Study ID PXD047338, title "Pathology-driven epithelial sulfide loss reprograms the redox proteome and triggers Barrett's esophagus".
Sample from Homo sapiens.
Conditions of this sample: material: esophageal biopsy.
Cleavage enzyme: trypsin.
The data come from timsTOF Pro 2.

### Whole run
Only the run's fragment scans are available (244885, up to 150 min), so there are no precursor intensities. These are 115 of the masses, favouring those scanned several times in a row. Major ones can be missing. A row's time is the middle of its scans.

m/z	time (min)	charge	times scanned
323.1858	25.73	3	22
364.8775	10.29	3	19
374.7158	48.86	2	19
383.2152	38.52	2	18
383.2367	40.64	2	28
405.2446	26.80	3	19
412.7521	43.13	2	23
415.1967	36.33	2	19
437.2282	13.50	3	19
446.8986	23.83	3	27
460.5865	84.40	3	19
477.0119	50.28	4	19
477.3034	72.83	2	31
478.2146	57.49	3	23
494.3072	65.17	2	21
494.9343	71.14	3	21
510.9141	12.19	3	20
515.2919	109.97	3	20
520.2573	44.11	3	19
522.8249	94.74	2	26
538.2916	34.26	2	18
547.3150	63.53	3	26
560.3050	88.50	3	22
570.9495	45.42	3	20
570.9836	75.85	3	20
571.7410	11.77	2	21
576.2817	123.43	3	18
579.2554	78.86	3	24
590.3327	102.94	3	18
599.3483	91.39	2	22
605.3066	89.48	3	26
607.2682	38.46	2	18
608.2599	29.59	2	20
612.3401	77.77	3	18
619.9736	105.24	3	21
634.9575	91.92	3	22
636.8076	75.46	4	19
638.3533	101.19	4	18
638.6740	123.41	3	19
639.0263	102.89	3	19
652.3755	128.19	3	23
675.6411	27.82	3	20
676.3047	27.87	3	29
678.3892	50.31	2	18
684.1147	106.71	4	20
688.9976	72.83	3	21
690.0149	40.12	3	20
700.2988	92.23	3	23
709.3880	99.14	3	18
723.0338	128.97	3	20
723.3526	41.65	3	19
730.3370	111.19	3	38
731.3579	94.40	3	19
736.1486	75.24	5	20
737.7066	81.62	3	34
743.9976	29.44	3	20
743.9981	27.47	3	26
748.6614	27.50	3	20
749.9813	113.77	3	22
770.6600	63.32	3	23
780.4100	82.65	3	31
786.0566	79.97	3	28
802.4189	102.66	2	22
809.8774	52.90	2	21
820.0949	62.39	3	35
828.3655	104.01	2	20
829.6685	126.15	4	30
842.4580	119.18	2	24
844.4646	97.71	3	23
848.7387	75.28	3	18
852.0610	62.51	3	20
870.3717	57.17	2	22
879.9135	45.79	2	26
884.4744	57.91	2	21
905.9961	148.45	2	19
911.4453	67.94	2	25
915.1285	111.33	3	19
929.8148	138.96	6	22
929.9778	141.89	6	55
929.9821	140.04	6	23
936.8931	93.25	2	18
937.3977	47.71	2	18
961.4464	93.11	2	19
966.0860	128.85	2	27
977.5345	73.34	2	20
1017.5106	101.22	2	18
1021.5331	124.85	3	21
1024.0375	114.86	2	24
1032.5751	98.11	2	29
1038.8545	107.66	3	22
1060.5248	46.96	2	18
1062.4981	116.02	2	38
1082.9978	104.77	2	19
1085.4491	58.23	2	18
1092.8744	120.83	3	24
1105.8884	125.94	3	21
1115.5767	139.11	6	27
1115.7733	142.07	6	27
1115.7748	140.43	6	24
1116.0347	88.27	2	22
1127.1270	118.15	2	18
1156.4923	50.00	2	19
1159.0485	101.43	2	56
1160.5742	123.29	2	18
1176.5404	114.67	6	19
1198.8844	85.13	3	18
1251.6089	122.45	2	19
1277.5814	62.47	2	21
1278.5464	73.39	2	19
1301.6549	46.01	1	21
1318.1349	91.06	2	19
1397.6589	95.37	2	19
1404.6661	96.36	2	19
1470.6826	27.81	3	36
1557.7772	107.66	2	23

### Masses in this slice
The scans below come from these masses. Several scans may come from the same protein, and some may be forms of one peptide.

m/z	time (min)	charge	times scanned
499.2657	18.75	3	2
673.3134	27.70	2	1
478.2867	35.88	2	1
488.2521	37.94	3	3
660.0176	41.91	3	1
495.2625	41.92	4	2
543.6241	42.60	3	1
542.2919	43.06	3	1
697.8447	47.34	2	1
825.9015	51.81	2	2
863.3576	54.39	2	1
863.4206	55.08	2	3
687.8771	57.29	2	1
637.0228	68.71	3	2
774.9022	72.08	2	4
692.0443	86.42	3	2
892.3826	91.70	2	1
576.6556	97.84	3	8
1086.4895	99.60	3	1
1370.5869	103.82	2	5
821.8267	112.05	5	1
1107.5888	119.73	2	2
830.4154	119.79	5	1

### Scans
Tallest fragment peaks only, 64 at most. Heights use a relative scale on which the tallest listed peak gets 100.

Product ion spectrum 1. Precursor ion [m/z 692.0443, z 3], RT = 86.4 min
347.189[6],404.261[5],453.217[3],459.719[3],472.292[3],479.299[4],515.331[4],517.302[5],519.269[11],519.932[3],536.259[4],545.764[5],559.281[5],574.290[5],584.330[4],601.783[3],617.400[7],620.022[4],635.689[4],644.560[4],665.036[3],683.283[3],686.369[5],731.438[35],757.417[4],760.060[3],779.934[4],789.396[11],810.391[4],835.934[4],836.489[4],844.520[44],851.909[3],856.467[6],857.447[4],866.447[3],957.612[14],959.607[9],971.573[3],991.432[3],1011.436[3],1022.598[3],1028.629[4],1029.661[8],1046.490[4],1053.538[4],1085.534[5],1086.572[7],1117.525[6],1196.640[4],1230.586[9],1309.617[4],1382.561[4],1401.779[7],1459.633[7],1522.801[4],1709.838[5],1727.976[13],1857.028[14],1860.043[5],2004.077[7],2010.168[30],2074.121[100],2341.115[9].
Annotation: 2074.121 -> prec | 844.520 -> y7 | 731.438 -> y6 | 957.612 -> y8 | 1727.976 -> y16 | 789.396 -> b8 | 1117.525 -> b11 | 404.261 -> y3 | 686.369 -> prec-17^3 | 1046.490 -> b10 | 479.299 -> y8^2 | 1028.629 -> y9 | 835.934 -> b16^2 | 459.719 -> b9^2
Potential peptides:
1. AM(ox)KGIGTNEQAIIDVLTKR 0.90
Protein: Annexin A8 (ANXA8, P13928) (or a close relative)

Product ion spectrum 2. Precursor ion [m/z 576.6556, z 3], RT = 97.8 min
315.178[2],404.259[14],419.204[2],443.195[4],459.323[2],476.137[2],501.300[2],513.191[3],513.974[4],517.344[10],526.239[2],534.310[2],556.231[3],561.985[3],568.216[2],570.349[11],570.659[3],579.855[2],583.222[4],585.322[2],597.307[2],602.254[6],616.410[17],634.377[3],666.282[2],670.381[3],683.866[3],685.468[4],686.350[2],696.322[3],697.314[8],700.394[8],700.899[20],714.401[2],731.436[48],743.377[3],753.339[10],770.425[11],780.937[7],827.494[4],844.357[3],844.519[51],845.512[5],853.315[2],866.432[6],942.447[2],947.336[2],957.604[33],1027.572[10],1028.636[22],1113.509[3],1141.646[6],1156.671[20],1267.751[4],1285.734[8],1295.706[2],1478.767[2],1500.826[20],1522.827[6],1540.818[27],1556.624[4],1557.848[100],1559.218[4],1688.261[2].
Against scan 1, this peptide measures about 346.17 Da lighter. The peaks in common include scan 1's y3, y6, y7, y8 and y9.
Annotation: 1557.848 -> y14 | 844.519 -> y7 | 731.436 -> y6 | 957.604 -> y8 | 1540.818 -> y14-17 | 1028.636 -> y9 | 1500.826 -> y13 | 616.410 -> y5 | 404.259 -> y3 | 770.425 -> y14-18^2 | 517.344 -> y4 | 1285.734 -> y11 | 700.394 -> y12^2 | 866.432 -> b9-18 | 827.494 -> y7-17
Potential peptides:
1. GIGTNEQAIIDVLTKR 0.99
Protein: Annexin A8 (ANXA8, P13928) (or a close relative)

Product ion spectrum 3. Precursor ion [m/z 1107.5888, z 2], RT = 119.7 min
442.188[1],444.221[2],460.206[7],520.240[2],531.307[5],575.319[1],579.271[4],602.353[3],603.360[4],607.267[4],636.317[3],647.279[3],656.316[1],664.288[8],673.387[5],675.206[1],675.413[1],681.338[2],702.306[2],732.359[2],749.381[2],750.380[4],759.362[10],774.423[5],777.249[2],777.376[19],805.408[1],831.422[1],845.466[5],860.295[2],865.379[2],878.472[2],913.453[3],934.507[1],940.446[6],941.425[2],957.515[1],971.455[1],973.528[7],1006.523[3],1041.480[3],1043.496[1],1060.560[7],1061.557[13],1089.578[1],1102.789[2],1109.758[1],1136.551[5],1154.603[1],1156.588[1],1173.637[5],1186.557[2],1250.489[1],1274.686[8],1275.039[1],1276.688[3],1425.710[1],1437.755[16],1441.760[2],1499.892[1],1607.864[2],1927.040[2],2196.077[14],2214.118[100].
Annotation: 2214.118 -> prec | 1274.686 -> y11 | 973.528 -> y8 | 1060.560 -> y9 | 940.446 -> b8 | 1173.637 -> y10 | 1136.551 -> b10-18 | 1041.480 -> b9 | 656.316 -> b12-17^2
Potential peptides:
1. VEEKEPEVTISSIRP(ox)ISER 0.35
Protein: ADP-ribosylation factor GTPase-activating protein 2 (ARFGAP2, Q8N6H7), if the peptide is right

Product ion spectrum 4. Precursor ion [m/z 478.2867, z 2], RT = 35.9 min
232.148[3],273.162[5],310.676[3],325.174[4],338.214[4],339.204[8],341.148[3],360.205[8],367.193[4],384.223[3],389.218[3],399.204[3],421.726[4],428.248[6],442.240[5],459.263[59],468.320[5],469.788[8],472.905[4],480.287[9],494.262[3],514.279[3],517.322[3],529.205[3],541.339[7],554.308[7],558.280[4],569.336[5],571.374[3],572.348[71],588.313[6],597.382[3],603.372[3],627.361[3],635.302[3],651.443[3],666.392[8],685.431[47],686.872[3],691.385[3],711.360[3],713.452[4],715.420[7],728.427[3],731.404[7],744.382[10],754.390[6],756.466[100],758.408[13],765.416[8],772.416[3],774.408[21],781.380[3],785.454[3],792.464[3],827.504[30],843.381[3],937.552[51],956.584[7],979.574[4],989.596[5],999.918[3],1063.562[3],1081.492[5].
Annotation: 756.466 -> y7 | 572.348 -> y5 | 459.263 -> y4 | 685.431 -> y6 | 827.504 -> y8 | 442.240 -> y4-17 | 367.193 -> b4-17 | 384.223 -> b4
Potential peptides:
1. QAALLVQGR 0.99
Protein: Kallikrein-13 (KLK13, Q9UKR3)

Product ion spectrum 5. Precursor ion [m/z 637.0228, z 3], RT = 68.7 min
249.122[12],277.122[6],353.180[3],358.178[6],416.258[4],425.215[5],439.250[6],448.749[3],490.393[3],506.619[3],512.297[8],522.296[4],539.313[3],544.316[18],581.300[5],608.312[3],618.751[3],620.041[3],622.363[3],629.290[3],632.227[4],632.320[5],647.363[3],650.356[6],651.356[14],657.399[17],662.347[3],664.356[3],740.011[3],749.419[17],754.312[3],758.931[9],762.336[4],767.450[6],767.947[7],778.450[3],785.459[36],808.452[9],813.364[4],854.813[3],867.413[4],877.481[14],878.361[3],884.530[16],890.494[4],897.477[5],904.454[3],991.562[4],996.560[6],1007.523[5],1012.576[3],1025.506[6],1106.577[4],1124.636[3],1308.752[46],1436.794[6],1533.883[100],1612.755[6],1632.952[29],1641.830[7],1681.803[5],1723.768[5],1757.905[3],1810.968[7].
Annotation: 1533.883 -> y13 | 1308.752 -> y11 | 785.459 -> y6 | 1632.952 -> y14 | 544.316 -> y4 | 657.399 -> y5 | 884.530 -> y7 | 249.122 -> a2 | 808.452 -> y14-17^2 | 758.931 -> y13-17^2 | 767.947 -> y13^2 iso1 | 358.178 -> b3-18 | 767.450 -> y13^2 | 650.356 -> int PKPQAQ | 277.122 -> b2 | 897.477 -> b8 | 1007.523 -> b9-18 | 425.215 -> int PQAQ | 416.258 -> y3 | 1012.576 -> y8
Potential peptides:
1. EFVPKPQAQVQLQQLR 0.99
Protein: Ankyrin repeat domain-containing protein 35 (ANKRD35, Q8N283)

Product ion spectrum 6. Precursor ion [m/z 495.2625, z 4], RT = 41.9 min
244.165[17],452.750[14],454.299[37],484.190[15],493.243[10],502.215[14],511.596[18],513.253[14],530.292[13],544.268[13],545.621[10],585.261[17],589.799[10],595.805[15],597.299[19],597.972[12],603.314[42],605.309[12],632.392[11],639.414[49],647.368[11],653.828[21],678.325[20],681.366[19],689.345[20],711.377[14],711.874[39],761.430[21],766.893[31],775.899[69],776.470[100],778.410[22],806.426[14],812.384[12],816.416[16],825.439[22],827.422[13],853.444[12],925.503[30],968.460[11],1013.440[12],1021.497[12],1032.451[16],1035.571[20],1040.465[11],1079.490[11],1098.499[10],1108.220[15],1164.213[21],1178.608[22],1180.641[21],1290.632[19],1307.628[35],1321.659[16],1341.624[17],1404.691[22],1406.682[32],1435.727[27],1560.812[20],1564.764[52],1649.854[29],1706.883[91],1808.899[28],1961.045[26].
Annotation: 776.470 -> y7 | 1706.883 -> y15 | 775.899 -> y13^2 | 639.414 -> y6 | 603.314 -> y16^3 | 454.299 -> y4 | 766.893 -> y13-18^2 | 1649.854 -> y14 | 825.439 -> y14^2 | 244.165 -> y2 | 816.416 -> y14-18^2 | 502.215 -> int EDKE | 711.377 -> y12^2
Potential peptides:
1. GITGVEDKESWHGKPLPK 0.99
Protein: Transketolase (TKT, P29401)

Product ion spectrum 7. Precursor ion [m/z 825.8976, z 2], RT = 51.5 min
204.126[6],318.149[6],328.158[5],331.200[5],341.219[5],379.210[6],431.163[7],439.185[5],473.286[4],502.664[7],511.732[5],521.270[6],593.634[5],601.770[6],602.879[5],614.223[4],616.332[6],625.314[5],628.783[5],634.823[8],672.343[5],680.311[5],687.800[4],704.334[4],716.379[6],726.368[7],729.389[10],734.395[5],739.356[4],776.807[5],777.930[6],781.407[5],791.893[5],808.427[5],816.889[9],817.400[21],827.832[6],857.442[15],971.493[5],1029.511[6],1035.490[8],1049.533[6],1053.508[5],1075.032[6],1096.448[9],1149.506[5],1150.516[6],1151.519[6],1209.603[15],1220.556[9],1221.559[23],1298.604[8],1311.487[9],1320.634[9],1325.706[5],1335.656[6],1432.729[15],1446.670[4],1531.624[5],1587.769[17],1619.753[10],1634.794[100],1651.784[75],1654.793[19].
Annotation: 817.400 -> prec-17^2 | 1432.729 -> y13 | 1220.556 -> y11 | 816.889 -> prec-18^2 | 1035.490 -> y9 | 318.149 -> b3 | 971.493 -> y9-64
Potential peptides:
1. M(ox)AVLANGVM(ox)NSLQDR 0.90
Protein: ADP-ribosylation factor GTPase-activating protein 2 (ARFGAP2, Q8N6H7)

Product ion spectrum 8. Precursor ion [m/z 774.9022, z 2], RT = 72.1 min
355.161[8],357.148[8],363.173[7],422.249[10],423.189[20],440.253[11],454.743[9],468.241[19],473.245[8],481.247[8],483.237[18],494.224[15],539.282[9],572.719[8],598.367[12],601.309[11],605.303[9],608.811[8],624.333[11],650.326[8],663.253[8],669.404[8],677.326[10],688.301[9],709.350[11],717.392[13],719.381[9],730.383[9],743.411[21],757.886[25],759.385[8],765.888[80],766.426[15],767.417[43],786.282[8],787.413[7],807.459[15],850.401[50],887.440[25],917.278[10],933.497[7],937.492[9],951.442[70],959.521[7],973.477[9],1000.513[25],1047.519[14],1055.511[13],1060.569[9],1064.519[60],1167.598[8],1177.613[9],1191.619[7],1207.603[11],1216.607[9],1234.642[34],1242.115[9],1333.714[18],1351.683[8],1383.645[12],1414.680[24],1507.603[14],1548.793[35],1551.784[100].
Annotation: 765.888 -> prec-18^2 | 951.442 -> y8 | 1064.519 -> y9 | 850.401 -> y7 | 1548.793 -> prec | 1234.642 -> y11 | 423.189 -> y3 | 468.241 -> b5-17 | 1333.714 -> y12 | 494.224 -> y4 | 1047.519 -> y9-17 | 598.367 -> b6 | 1216.607 -> y11-18 | 1177.613 -> y10 | 608.811 -> y11-18^2 | 355.161 -> b4-17
Potential peptides:
1. QSVGLLTNELAM(ox)EK 0.99
Protein: Ankyrin repeat domain-containing protein 35 (ANKRD35, Q8N283)

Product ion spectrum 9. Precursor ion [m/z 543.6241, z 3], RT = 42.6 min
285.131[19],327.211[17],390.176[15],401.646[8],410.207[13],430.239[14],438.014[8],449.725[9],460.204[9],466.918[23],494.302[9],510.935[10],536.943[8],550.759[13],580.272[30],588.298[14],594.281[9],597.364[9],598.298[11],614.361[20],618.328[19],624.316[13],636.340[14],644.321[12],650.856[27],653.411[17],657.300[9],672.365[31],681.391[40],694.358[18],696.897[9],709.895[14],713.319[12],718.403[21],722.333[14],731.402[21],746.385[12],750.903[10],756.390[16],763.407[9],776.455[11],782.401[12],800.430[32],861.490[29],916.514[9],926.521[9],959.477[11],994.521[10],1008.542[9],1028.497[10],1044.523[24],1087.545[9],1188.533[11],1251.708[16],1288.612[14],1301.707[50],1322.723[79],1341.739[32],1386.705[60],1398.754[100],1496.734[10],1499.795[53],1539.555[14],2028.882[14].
Annotation: 1386.705 -> y13 | 1499.795 -> y14 | 681.391 -> b7 | 800.430 -> y8 | 614.361 -> y6 | 653.411 -> a7 | 430.239 -> y4 | 782.401 -> y8-18
Potential peptides:
1. GALSRPVM(ox)EGALGTPR picked at isotope +1 0.60
Protein: Ankyrin repeat domain-containing protein 35 (ANKRD35, Q8N283), if the peptide is right

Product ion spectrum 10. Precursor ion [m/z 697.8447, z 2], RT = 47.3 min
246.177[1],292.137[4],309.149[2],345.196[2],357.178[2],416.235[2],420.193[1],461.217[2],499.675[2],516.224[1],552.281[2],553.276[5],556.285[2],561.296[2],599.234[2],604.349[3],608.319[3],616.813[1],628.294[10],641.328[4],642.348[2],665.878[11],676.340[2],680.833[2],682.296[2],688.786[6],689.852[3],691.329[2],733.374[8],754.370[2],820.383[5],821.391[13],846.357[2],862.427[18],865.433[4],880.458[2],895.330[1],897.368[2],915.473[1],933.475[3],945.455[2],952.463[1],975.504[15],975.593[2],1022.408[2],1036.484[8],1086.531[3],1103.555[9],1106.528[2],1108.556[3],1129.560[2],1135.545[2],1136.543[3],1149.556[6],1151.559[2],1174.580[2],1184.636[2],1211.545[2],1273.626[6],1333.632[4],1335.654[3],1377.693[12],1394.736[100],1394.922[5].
Annotation: 862.427 -> y8 | 975.504 -> y9 | 1103.555 -> y10 | 733.374 -> y7 | 604.349 -> y6 | 1086.531 -> y10-17 | 552.281 -> y10^2 | 420.193 -> b3
Potential peptides:
1. YQQLEEASASLR 0.90
Protein: Myocardial zonula adherens protein (MYZAP, P0CAP1)

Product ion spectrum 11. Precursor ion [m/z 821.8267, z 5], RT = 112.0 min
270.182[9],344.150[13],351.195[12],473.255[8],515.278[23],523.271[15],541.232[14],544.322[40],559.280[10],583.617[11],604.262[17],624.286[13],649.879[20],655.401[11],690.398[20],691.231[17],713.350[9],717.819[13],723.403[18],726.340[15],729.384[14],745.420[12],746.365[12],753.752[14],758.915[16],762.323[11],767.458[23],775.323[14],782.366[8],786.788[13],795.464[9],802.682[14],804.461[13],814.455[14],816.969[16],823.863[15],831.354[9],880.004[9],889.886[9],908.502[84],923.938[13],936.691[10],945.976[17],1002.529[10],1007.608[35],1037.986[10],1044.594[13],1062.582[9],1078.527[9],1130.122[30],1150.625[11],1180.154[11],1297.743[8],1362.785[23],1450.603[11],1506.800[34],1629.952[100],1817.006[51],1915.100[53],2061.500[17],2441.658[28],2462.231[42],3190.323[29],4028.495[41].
Annotation: 1629.952 -> y15 | 908.502 -> y17^2 | 1915.100 -> y18 | 1130.122 -> y22^2 | 1362.785 -> y12 | 753.752 -> y22^3 | 923.938 -> b17^2 | 786.788 -> y23^3 | 1044.594 -> y9-17 | 270.182 -> int AVV | 880.004 -> y16^2
Potential peptides:
1. ILTVEDHYYEGGIGEAVSSAVVGEPGITVTHLAVNRVPR 0.60
Protein: Transketolase (TKT, P29401), if the peptide is right

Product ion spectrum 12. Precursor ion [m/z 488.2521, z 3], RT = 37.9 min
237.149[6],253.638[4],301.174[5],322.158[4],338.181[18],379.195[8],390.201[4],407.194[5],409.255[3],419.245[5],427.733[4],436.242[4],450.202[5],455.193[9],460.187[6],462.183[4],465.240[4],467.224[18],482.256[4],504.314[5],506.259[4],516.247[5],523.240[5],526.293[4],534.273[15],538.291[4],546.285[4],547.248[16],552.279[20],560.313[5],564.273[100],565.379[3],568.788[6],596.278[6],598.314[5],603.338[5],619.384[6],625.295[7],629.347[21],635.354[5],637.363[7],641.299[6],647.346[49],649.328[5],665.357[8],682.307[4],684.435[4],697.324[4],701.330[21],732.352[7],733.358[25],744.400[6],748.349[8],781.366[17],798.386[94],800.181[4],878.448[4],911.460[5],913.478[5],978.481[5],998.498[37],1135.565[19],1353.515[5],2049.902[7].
Annotation: 564.273 -> y4 | 798.386 -> y6 | 647.346 -> b6-18 | 998.498 -> y8 | 701.330 -> y5 | 552.279 -> b5 | 1135.565 -> y9 | 467.224 -> y3 | 338.181 -> y2 | 781.366 -> y6-17 | 547.248 -> y4-17 | 534.273 -> b5-18 | 665.357 -> b6 | 637.363 -> a6 | 744.400 -> b7-18 | 450.202 -> y3-17 | 911.460 -> y7 | 482.256 -> prec-18^3 | 465.240 -> b4
Potential peptides:
1. EVVHSIPHPEYR 0.99
Protein: Kallikrein-13 (KLK13, Q9UKR3)

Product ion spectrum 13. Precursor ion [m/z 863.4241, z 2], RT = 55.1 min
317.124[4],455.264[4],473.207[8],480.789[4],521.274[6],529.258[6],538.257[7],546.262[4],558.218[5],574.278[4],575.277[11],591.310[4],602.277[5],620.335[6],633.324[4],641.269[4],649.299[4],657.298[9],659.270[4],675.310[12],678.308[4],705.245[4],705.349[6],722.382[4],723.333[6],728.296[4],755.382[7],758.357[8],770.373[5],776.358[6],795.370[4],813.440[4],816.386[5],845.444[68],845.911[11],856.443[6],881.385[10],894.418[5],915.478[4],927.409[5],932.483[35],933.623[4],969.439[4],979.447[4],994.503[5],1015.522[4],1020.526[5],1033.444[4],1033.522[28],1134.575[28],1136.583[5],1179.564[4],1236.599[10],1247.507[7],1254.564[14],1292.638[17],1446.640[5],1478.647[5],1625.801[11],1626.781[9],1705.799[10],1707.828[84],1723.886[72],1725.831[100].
Annotation: 1725.831 -> prec | 845.444 -> y7 | 932.483 -> y8 | 1033.522 -> y9 | 1134.575 -> y10 | 1292.638 -> y12 | 675.310 -> b7-18 | 881.385 -> b9 | 1626.781 -> y15 | 473.207 -> b5-18 | 521.274 -> y4 | 776.358 -> b8-18 | 620.335 -> y5 | 770.373 -> y14^2 | 1015.522 -> y9-18
Potential peptides:
1. VSGW(kyn)GTTTSPQVNYPK 0.85
Protein: Kallikrein-13 (KLK13, Q9UKR3)

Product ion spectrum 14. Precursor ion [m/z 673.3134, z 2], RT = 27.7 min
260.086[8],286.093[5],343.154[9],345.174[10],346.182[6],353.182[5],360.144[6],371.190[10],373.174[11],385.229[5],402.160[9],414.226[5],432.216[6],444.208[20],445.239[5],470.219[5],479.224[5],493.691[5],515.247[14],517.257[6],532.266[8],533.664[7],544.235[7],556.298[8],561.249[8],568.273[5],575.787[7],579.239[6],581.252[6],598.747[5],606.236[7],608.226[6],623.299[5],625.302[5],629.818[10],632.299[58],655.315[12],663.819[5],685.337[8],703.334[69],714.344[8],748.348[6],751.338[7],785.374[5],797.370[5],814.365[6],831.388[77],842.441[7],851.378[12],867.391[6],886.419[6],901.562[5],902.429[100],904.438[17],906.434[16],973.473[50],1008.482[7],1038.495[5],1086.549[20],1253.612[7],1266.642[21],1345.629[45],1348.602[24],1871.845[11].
Annotation: 902.429 -> y8 | 831.388 -> y7 | 703.334 -> y6 | 632.299 -> y5 | 973.473 -> y9 | 1345.629 -> prec | 444.208 -> b5 | 1086.549 -> y10 | 515.247 -> b6 | 373.174 -> b4 | 345.174 -> a4 | 371.190 -> int DLAA | 260.086 -> b3 | 714.344 -> b8 | 544.235 -> y4-17 | 432.216 -> y3 | 814.365 -> y7-17 | 785.374 -> b9 | 625.302 -> b7-18
Potential peptides:
1. SGDLAAQAAEQER 0.99
Protein: Ankyrin repeat domain-containing protein 35 (ANKRD35, Q8N283)

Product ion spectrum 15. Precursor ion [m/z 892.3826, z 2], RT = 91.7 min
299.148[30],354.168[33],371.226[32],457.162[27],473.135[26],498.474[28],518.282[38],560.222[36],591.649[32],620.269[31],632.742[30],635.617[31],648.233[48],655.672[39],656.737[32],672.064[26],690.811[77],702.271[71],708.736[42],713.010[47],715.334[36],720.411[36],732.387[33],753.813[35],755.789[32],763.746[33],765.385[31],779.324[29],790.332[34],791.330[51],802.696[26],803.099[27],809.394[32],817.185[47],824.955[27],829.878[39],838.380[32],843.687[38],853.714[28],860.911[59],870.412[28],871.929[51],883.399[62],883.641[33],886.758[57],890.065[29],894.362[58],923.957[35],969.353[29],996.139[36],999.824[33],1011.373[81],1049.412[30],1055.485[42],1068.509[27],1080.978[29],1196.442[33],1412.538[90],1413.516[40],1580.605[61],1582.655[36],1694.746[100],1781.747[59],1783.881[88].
Annotation: 1694.746 -> b17 | 883.399 -> prec-18^2 | 1413.516 -> b14 | 715.334 -> b8 | 371.226 -> y4 | 969.353 -> b10
Potential peptides:
1. SSASAPDVDDPEAFPALA + an aluminium ion in place of three protons (+23.958 Da) (site open) 0.40
Protein: SERPINE1 mRNA-binding protein 1 (SERBP1, Q8NC51), if the peptide is right

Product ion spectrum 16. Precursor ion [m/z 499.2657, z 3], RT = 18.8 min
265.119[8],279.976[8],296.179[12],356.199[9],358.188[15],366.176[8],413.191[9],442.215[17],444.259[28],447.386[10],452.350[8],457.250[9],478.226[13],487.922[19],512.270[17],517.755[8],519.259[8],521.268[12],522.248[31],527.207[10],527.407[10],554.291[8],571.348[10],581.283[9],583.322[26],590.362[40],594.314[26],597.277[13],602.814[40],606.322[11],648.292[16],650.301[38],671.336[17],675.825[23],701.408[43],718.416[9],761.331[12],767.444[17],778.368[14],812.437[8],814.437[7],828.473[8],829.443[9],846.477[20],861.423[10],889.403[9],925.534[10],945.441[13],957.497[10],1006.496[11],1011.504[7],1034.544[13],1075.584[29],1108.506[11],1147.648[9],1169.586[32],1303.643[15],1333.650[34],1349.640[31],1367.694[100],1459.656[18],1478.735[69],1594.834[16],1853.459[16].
Annotation: 1367.694 -> y10 | 602.814 -> y9^2 | 590.362 -> y4 | 650.301 -> b5 | 522.248 -> b4 | 1075.584 -> y8 | 444.259 -> y3-18 | 675.825 -> y10-17^2 | 846.477 -> y6 | 778.368 -> b6 | 761.331 -> b6-17 | 957.497 -> y7-17 | 718.416 -> y5 | 829.443 -> y6-17 | 889.403 -> b7-17 | 517.755 -> b8^2
Potential peptides:
1. KYETQQQKW(ox)LK 0.70
Protein: Kallikrein-13 (KLK13, Q9UKR3), if the peptide is right

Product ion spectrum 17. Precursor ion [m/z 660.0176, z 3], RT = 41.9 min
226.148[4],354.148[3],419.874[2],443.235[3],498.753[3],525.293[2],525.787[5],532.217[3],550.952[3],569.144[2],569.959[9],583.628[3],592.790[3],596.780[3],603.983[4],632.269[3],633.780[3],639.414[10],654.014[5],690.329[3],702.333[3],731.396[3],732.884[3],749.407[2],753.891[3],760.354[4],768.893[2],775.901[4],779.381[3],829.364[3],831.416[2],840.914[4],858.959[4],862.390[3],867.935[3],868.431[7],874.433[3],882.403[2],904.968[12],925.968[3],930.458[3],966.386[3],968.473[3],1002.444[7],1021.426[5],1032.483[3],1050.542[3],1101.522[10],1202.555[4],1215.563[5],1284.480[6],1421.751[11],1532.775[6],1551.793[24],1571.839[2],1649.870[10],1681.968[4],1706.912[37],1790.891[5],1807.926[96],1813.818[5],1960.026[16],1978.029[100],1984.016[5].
Same neutral mass as scan 6, at another charge and at about the same time. Recurring here: scan 6's y6, y13^2, y14 and y15.
Annotation: 1978.029 -> prec | 1807.926 -> y16 | 1706.912 -> y15 | 1421.751 -> y12 | 1649.870 -> y14 | 639.414 -> y6 | 1532.775 -> y13-18 | 1790.891 -> y16-17 | 654.014 -> prec-18^3 | 1202.555 -> b11 | 775.901 -> y13^2 | 867.935 -> b16^2 | 592.790 -> b11-18^2 | 525.293 -> y9^2
Potential peptides:
1. GITGVEDKESWHGKPLPK 0.99
Protein: Transketolase (TKT, P29401)

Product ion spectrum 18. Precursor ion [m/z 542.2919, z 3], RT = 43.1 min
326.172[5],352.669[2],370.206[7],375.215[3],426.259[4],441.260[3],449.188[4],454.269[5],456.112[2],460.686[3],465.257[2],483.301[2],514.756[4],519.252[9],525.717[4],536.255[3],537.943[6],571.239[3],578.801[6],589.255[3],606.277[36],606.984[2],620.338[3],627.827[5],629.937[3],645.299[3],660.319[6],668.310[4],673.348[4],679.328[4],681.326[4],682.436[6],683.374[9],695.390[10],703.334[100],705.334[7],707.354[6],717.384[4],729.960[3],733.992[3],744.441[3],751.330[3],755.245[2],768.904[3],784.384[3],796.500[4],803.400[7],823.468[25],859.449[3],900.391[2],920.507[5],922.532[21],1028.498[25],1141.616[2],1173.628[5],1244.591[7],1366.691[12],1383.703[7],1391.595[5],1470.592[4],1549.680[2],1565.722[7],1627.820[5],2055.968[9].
Annotation: 703.334 -> y6 | 606.277 -> y5 | 1028.498 -> y9 | 823.468 -> b8 | 922.532 -> b9 | 1366.691 -> y12-17 | 519.252 -> y4 | 370.206 -> b4 | 1383.703 -> y12 | 578.801 -> y10^2 | 326.172 -> int PEV | 514.756 -> y9^2 | 673.348 -> b13-18^2 | 784.384 -> y7-18 | 589.255 -> y5-17 | 768.904 -> y14-17^2
Potential peptides:
1. AGLQVKPEVPSQESR 0.99
Protein: Ankyrin repeat domain-containing protein 35 (ANKRD35, Q8N283)

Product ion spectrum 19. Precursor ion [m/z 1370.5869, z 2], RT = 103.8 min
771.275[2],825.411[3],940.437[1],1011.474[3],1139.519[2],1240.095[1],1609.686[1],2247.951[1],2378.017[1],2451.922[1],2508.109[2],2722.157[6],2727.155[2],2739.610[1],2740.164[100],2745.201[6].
Annotation: 2740.164 -> prec | 825.411 -> y7 | 1011.474 -> y9 | 1139.519 -> y10 | 771.275 -> b6 | 940.437 -> y8 | 2247.951 -> y20
Potential peptides:
1. AYEEDYGSSLEEDIQADTSGYLER 0.90
Protein: Annexin A8 (ANXA8, P13928) (or a close relative)

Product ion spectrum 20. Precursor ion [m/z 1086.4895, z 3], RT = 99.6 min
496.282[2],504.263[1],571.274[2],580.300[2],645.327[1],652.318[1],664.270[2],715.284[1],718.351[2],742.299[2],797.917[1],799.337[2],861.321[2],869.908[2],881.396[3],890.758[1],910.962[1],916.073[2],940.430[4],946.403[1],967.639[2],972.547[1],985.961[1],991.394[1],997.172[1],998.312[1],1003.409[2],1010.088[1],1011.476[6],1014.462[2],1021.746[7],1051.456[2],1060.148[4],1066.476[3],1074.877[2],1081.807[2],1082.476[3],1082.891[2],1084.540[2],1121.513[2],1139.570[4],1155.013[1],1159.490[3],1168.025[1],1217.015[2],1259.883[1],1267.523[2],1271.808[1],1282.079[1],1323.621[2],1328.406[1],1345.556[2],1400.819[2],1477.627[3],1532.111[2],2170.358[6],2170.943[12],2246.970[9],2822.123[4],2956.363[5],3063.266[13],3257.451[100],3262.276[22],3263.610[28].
Annotation: 2246.970 -> b19 | 1011.476 -> y9 | 940.430 -> y8 | 881.396 -> b7 | 1159.490 -> b20^2 | 1477.627 -> b26^2 | 1121.513 -> y10-18 | 1345.556 -> b11 | 1003.409 -> b17^2 | 1051.456 -> b18-17^2 | 1267.523 -> b22^2 | 580.300 -> y4 | 1217.015 -> b21^2 | 869.908 -> y15^2 | 664.270 -> b11-18^2
Potential peptides:
1. EIM(ox)KAYEEDYGSSLEEDIQADTSGYLER 0.90
Protein: Annexin A8 (ANXA8, P13928) (or a close relative)

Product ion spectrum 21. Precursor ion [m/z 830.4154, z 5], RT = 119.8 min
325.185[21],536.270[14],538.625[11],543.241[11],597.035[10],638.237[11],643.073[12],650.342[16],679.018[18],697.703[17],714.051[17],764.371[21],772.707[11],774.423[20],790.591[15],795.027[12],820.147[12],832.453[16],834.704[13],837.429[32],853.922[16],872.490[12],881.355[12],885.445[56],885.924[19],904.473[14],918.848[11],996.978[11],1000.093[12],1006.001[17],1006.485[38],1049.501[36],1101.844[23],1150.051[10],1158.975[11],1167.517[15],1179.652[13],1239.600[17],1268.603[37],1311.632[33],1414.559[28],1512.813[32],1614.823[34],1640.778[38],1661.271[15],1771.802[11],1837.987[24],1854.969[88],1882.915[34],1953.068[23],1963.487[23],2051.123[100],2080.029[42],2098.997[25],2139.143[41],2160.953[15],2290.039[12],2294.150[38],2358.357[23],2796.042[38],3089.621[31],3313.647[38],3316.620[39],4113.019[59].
Annotation: 2051.123 -> y18 | 1854.969 -> y16 | 2080.029 -> b18-18 | 1640.778 -> b14 | 2294.150 -> b20 | 1049.501 -> b18^2 | 1882.915 -> b16 | 1614.823 -> y28-18^2 | 837.429 -> y7 | 1512.813 -> y13 | 1837.987 -> y16-17 | 764.371 -> b13^2 | 1006.001 -> b17^2 | 650.342 -> b6 | 1179.652 -> y10 | 538.625 -> y14^3 | 996.978 -> b17-18^2
Potential peptides:
1. SPTHLNHDHDIM(ox)LLELQSPVQLTGYIQTLPLSHNNR 0.60
Protein: Kallikrein-13 (KLK13, Q9UKR3), if the peptide is right

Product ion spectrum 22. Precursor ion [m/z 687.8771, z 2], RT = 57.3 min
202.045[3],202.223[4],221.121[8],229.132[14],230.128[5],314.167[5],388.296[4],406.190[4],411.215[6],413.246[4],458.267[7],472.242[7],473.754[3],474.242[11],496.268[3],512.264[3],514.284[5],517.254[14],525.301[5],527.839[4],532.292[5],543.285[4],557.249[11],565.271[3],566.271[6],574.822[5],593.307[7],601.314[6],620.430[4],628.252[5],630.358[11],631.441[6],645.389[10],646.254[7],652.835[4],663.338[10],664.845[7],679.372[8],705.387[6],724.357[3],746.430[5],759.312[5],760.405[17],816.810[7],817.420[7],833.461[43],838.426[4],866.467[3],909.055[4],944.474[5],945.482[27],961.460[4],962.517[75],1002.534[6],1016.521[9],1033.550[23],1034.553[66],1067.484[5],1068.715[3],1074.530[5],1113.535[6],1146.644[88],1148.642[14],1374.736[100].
Annotation: 1374.736 -> prec | 1146.644 -> y10 | 962.517 -> y8 | 833.461 -> y7 | 945.482 -> y8-17 | 1033.550 -> y9 | 630.358 -> y11^2 | 645.389 -> y5 | 1016.521 -> y9-17 | 679.372 -> prec-17^2 | 472.242 -> int TQEL | 746.430 -> y6 | 388.296 -> y3 | 413.246 -> b4
Potential peptides:
1. DLLAESTQELKK 0.99
Protein: Ankyrin repeat domain-containing protein 35 (ANKRD35, Q8N283)

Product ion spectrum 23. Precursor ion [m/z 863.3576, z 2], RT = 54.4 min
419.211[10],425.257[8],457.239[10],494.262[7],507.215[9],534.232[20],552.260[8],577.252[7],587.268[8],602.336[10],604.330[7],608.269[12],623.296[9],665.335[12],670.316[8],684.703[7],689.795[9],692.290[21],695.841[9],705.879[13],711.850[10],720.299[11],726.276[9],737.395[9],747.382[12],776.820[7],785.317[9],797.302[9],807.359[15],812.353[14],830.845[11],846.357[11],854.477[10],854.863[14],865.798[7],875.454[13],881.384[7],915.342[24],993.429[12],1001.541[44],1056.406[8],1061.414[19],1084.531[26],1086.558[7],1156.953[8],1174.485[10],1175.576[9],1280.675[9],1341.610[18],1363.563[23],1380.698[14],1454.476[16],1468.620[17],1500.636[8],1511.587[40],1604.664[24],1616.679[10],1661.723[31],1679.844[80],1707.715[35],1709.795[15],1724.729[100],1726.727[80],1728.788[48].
Annotation: 1511.587 -> y13 | 534.232 -> b5-18 | 1061.414 -> y9 | 812.353 -> b7 | 854.863 -> prec-17^2 | 1174.485 -> y10 | 785.317 -> y7 | 670.316 -> y6 | 1056.406 -> b9
Potential peptides:
1. TLSSM(diox)IM(ox)EDTSGDYK 0.40
Protein: Annexin A8 (ANXA8, P13928) (or a close relative), if the peptide is right

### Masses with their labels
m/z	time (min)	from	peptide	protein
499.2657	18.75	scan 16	KYETQQQKW(ox)LK (uncertain)	KLK13, if the peptide is right
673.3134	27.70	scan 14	SGDLAAQAAEQER	ANKRD35
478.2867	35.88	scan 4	QAALLVQGR	KLK13
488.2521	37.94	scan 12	EVVHSIPHPEYR	KLK13
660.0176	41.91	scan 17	GITGVEDKESWHGKPLPK	TKT
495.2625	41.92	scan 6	GITGVEDKESWHGKPLPK	TKT
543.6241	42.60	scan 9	GALSRPVM(ox)EGALGTPR picked at isotope +1 (uncertain)	ANKRD35, if the peptide is right
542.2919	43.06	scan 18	AGLQVKPEVPSQESR	ANKRD35
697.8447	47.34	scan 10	YQQLEEASASLR	MYZAP
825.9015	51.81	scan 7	M(ox)AVLANGVM(ox)NSLQDR	ARFGAP2
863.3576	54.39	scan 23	TLSSM(diox)IM(ox)EDTSGDYK (only a guess)	ANXA8 (or a close relative), if the peptide is right
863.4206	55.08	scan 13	VSGW(kyn)GTTTSPQVNYPK	KLK13
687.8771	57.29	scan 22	DLLAESTQELKK	ANKRD35
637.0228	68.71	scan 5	EFVPKPQAQVQLQQLR	ANKRD35
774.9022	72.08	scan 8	QSVGLLTNELAM(ox)EK	ANKRD35
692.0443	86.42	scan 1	AM(ox)KGIGTNEQAIIDVLTKR	ANXA8 (or a close relative)
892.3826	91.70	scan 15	SSASAPDVDDPEAFPALA, carrying an aluminium ion in place of three protons (+23.958 Da) at an undetermined site (only a guess)	SERBP1, if the peptide is right
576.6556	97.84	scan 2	GIGTNEQAIIDVLTKR	ANXA8 (or a close relative)
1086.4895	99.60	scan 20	EIM(ox)KAYEEDYGSSLEEDIQADTSGYLER	ANXA8 (or a close relative)
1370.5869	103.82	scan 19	AYEEDYGSSLEEDIQADTSGYLER	ANXA8 (or a close relative)
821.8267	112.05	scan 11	ILTVEDHYYEGGIGEAVSSAVVGEPGITVTHLAVNRVPR (uncertain)	TKT, if the peptide is right
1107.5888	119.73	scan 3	VEEKEPEVTISSIRP(ox)ISER (only a guess)	ARFGAP2, if the peptide is right
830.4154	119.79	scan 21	SPTHLNHDHDIM(ox)LLELQSPVQLTGYIQTLPLSHNNR (uncertain)	KLK13, if the peptide is right

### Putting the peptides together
- Scans 1, 2, 19 and 20: 4 peptides of Annexin A8 (ANXA8, P13928). These scans cover residues 33-51 and 130-157 of its 327 residues. Each could also come from a close relative. Scan 23 may belong here too.
- Scans 4, 12 and 13: 3 peptides of Kallikrein-13 (KLK13, Q9UKR3). These scans cover residues 50-58, 102-113 and 159-174 of its 277 residues. Scans 16 and 21 may belong here too.
- Scans 5, 8, 14, 18 and 22: 5 peptides of Ankyrin repeat domain-containing protein 35 (ANKRD35, Q8N283). These scans cover residues 376-387, 553-567, 655-684 and 881-893 of its 1001 residues. Scan 9 may belong here too.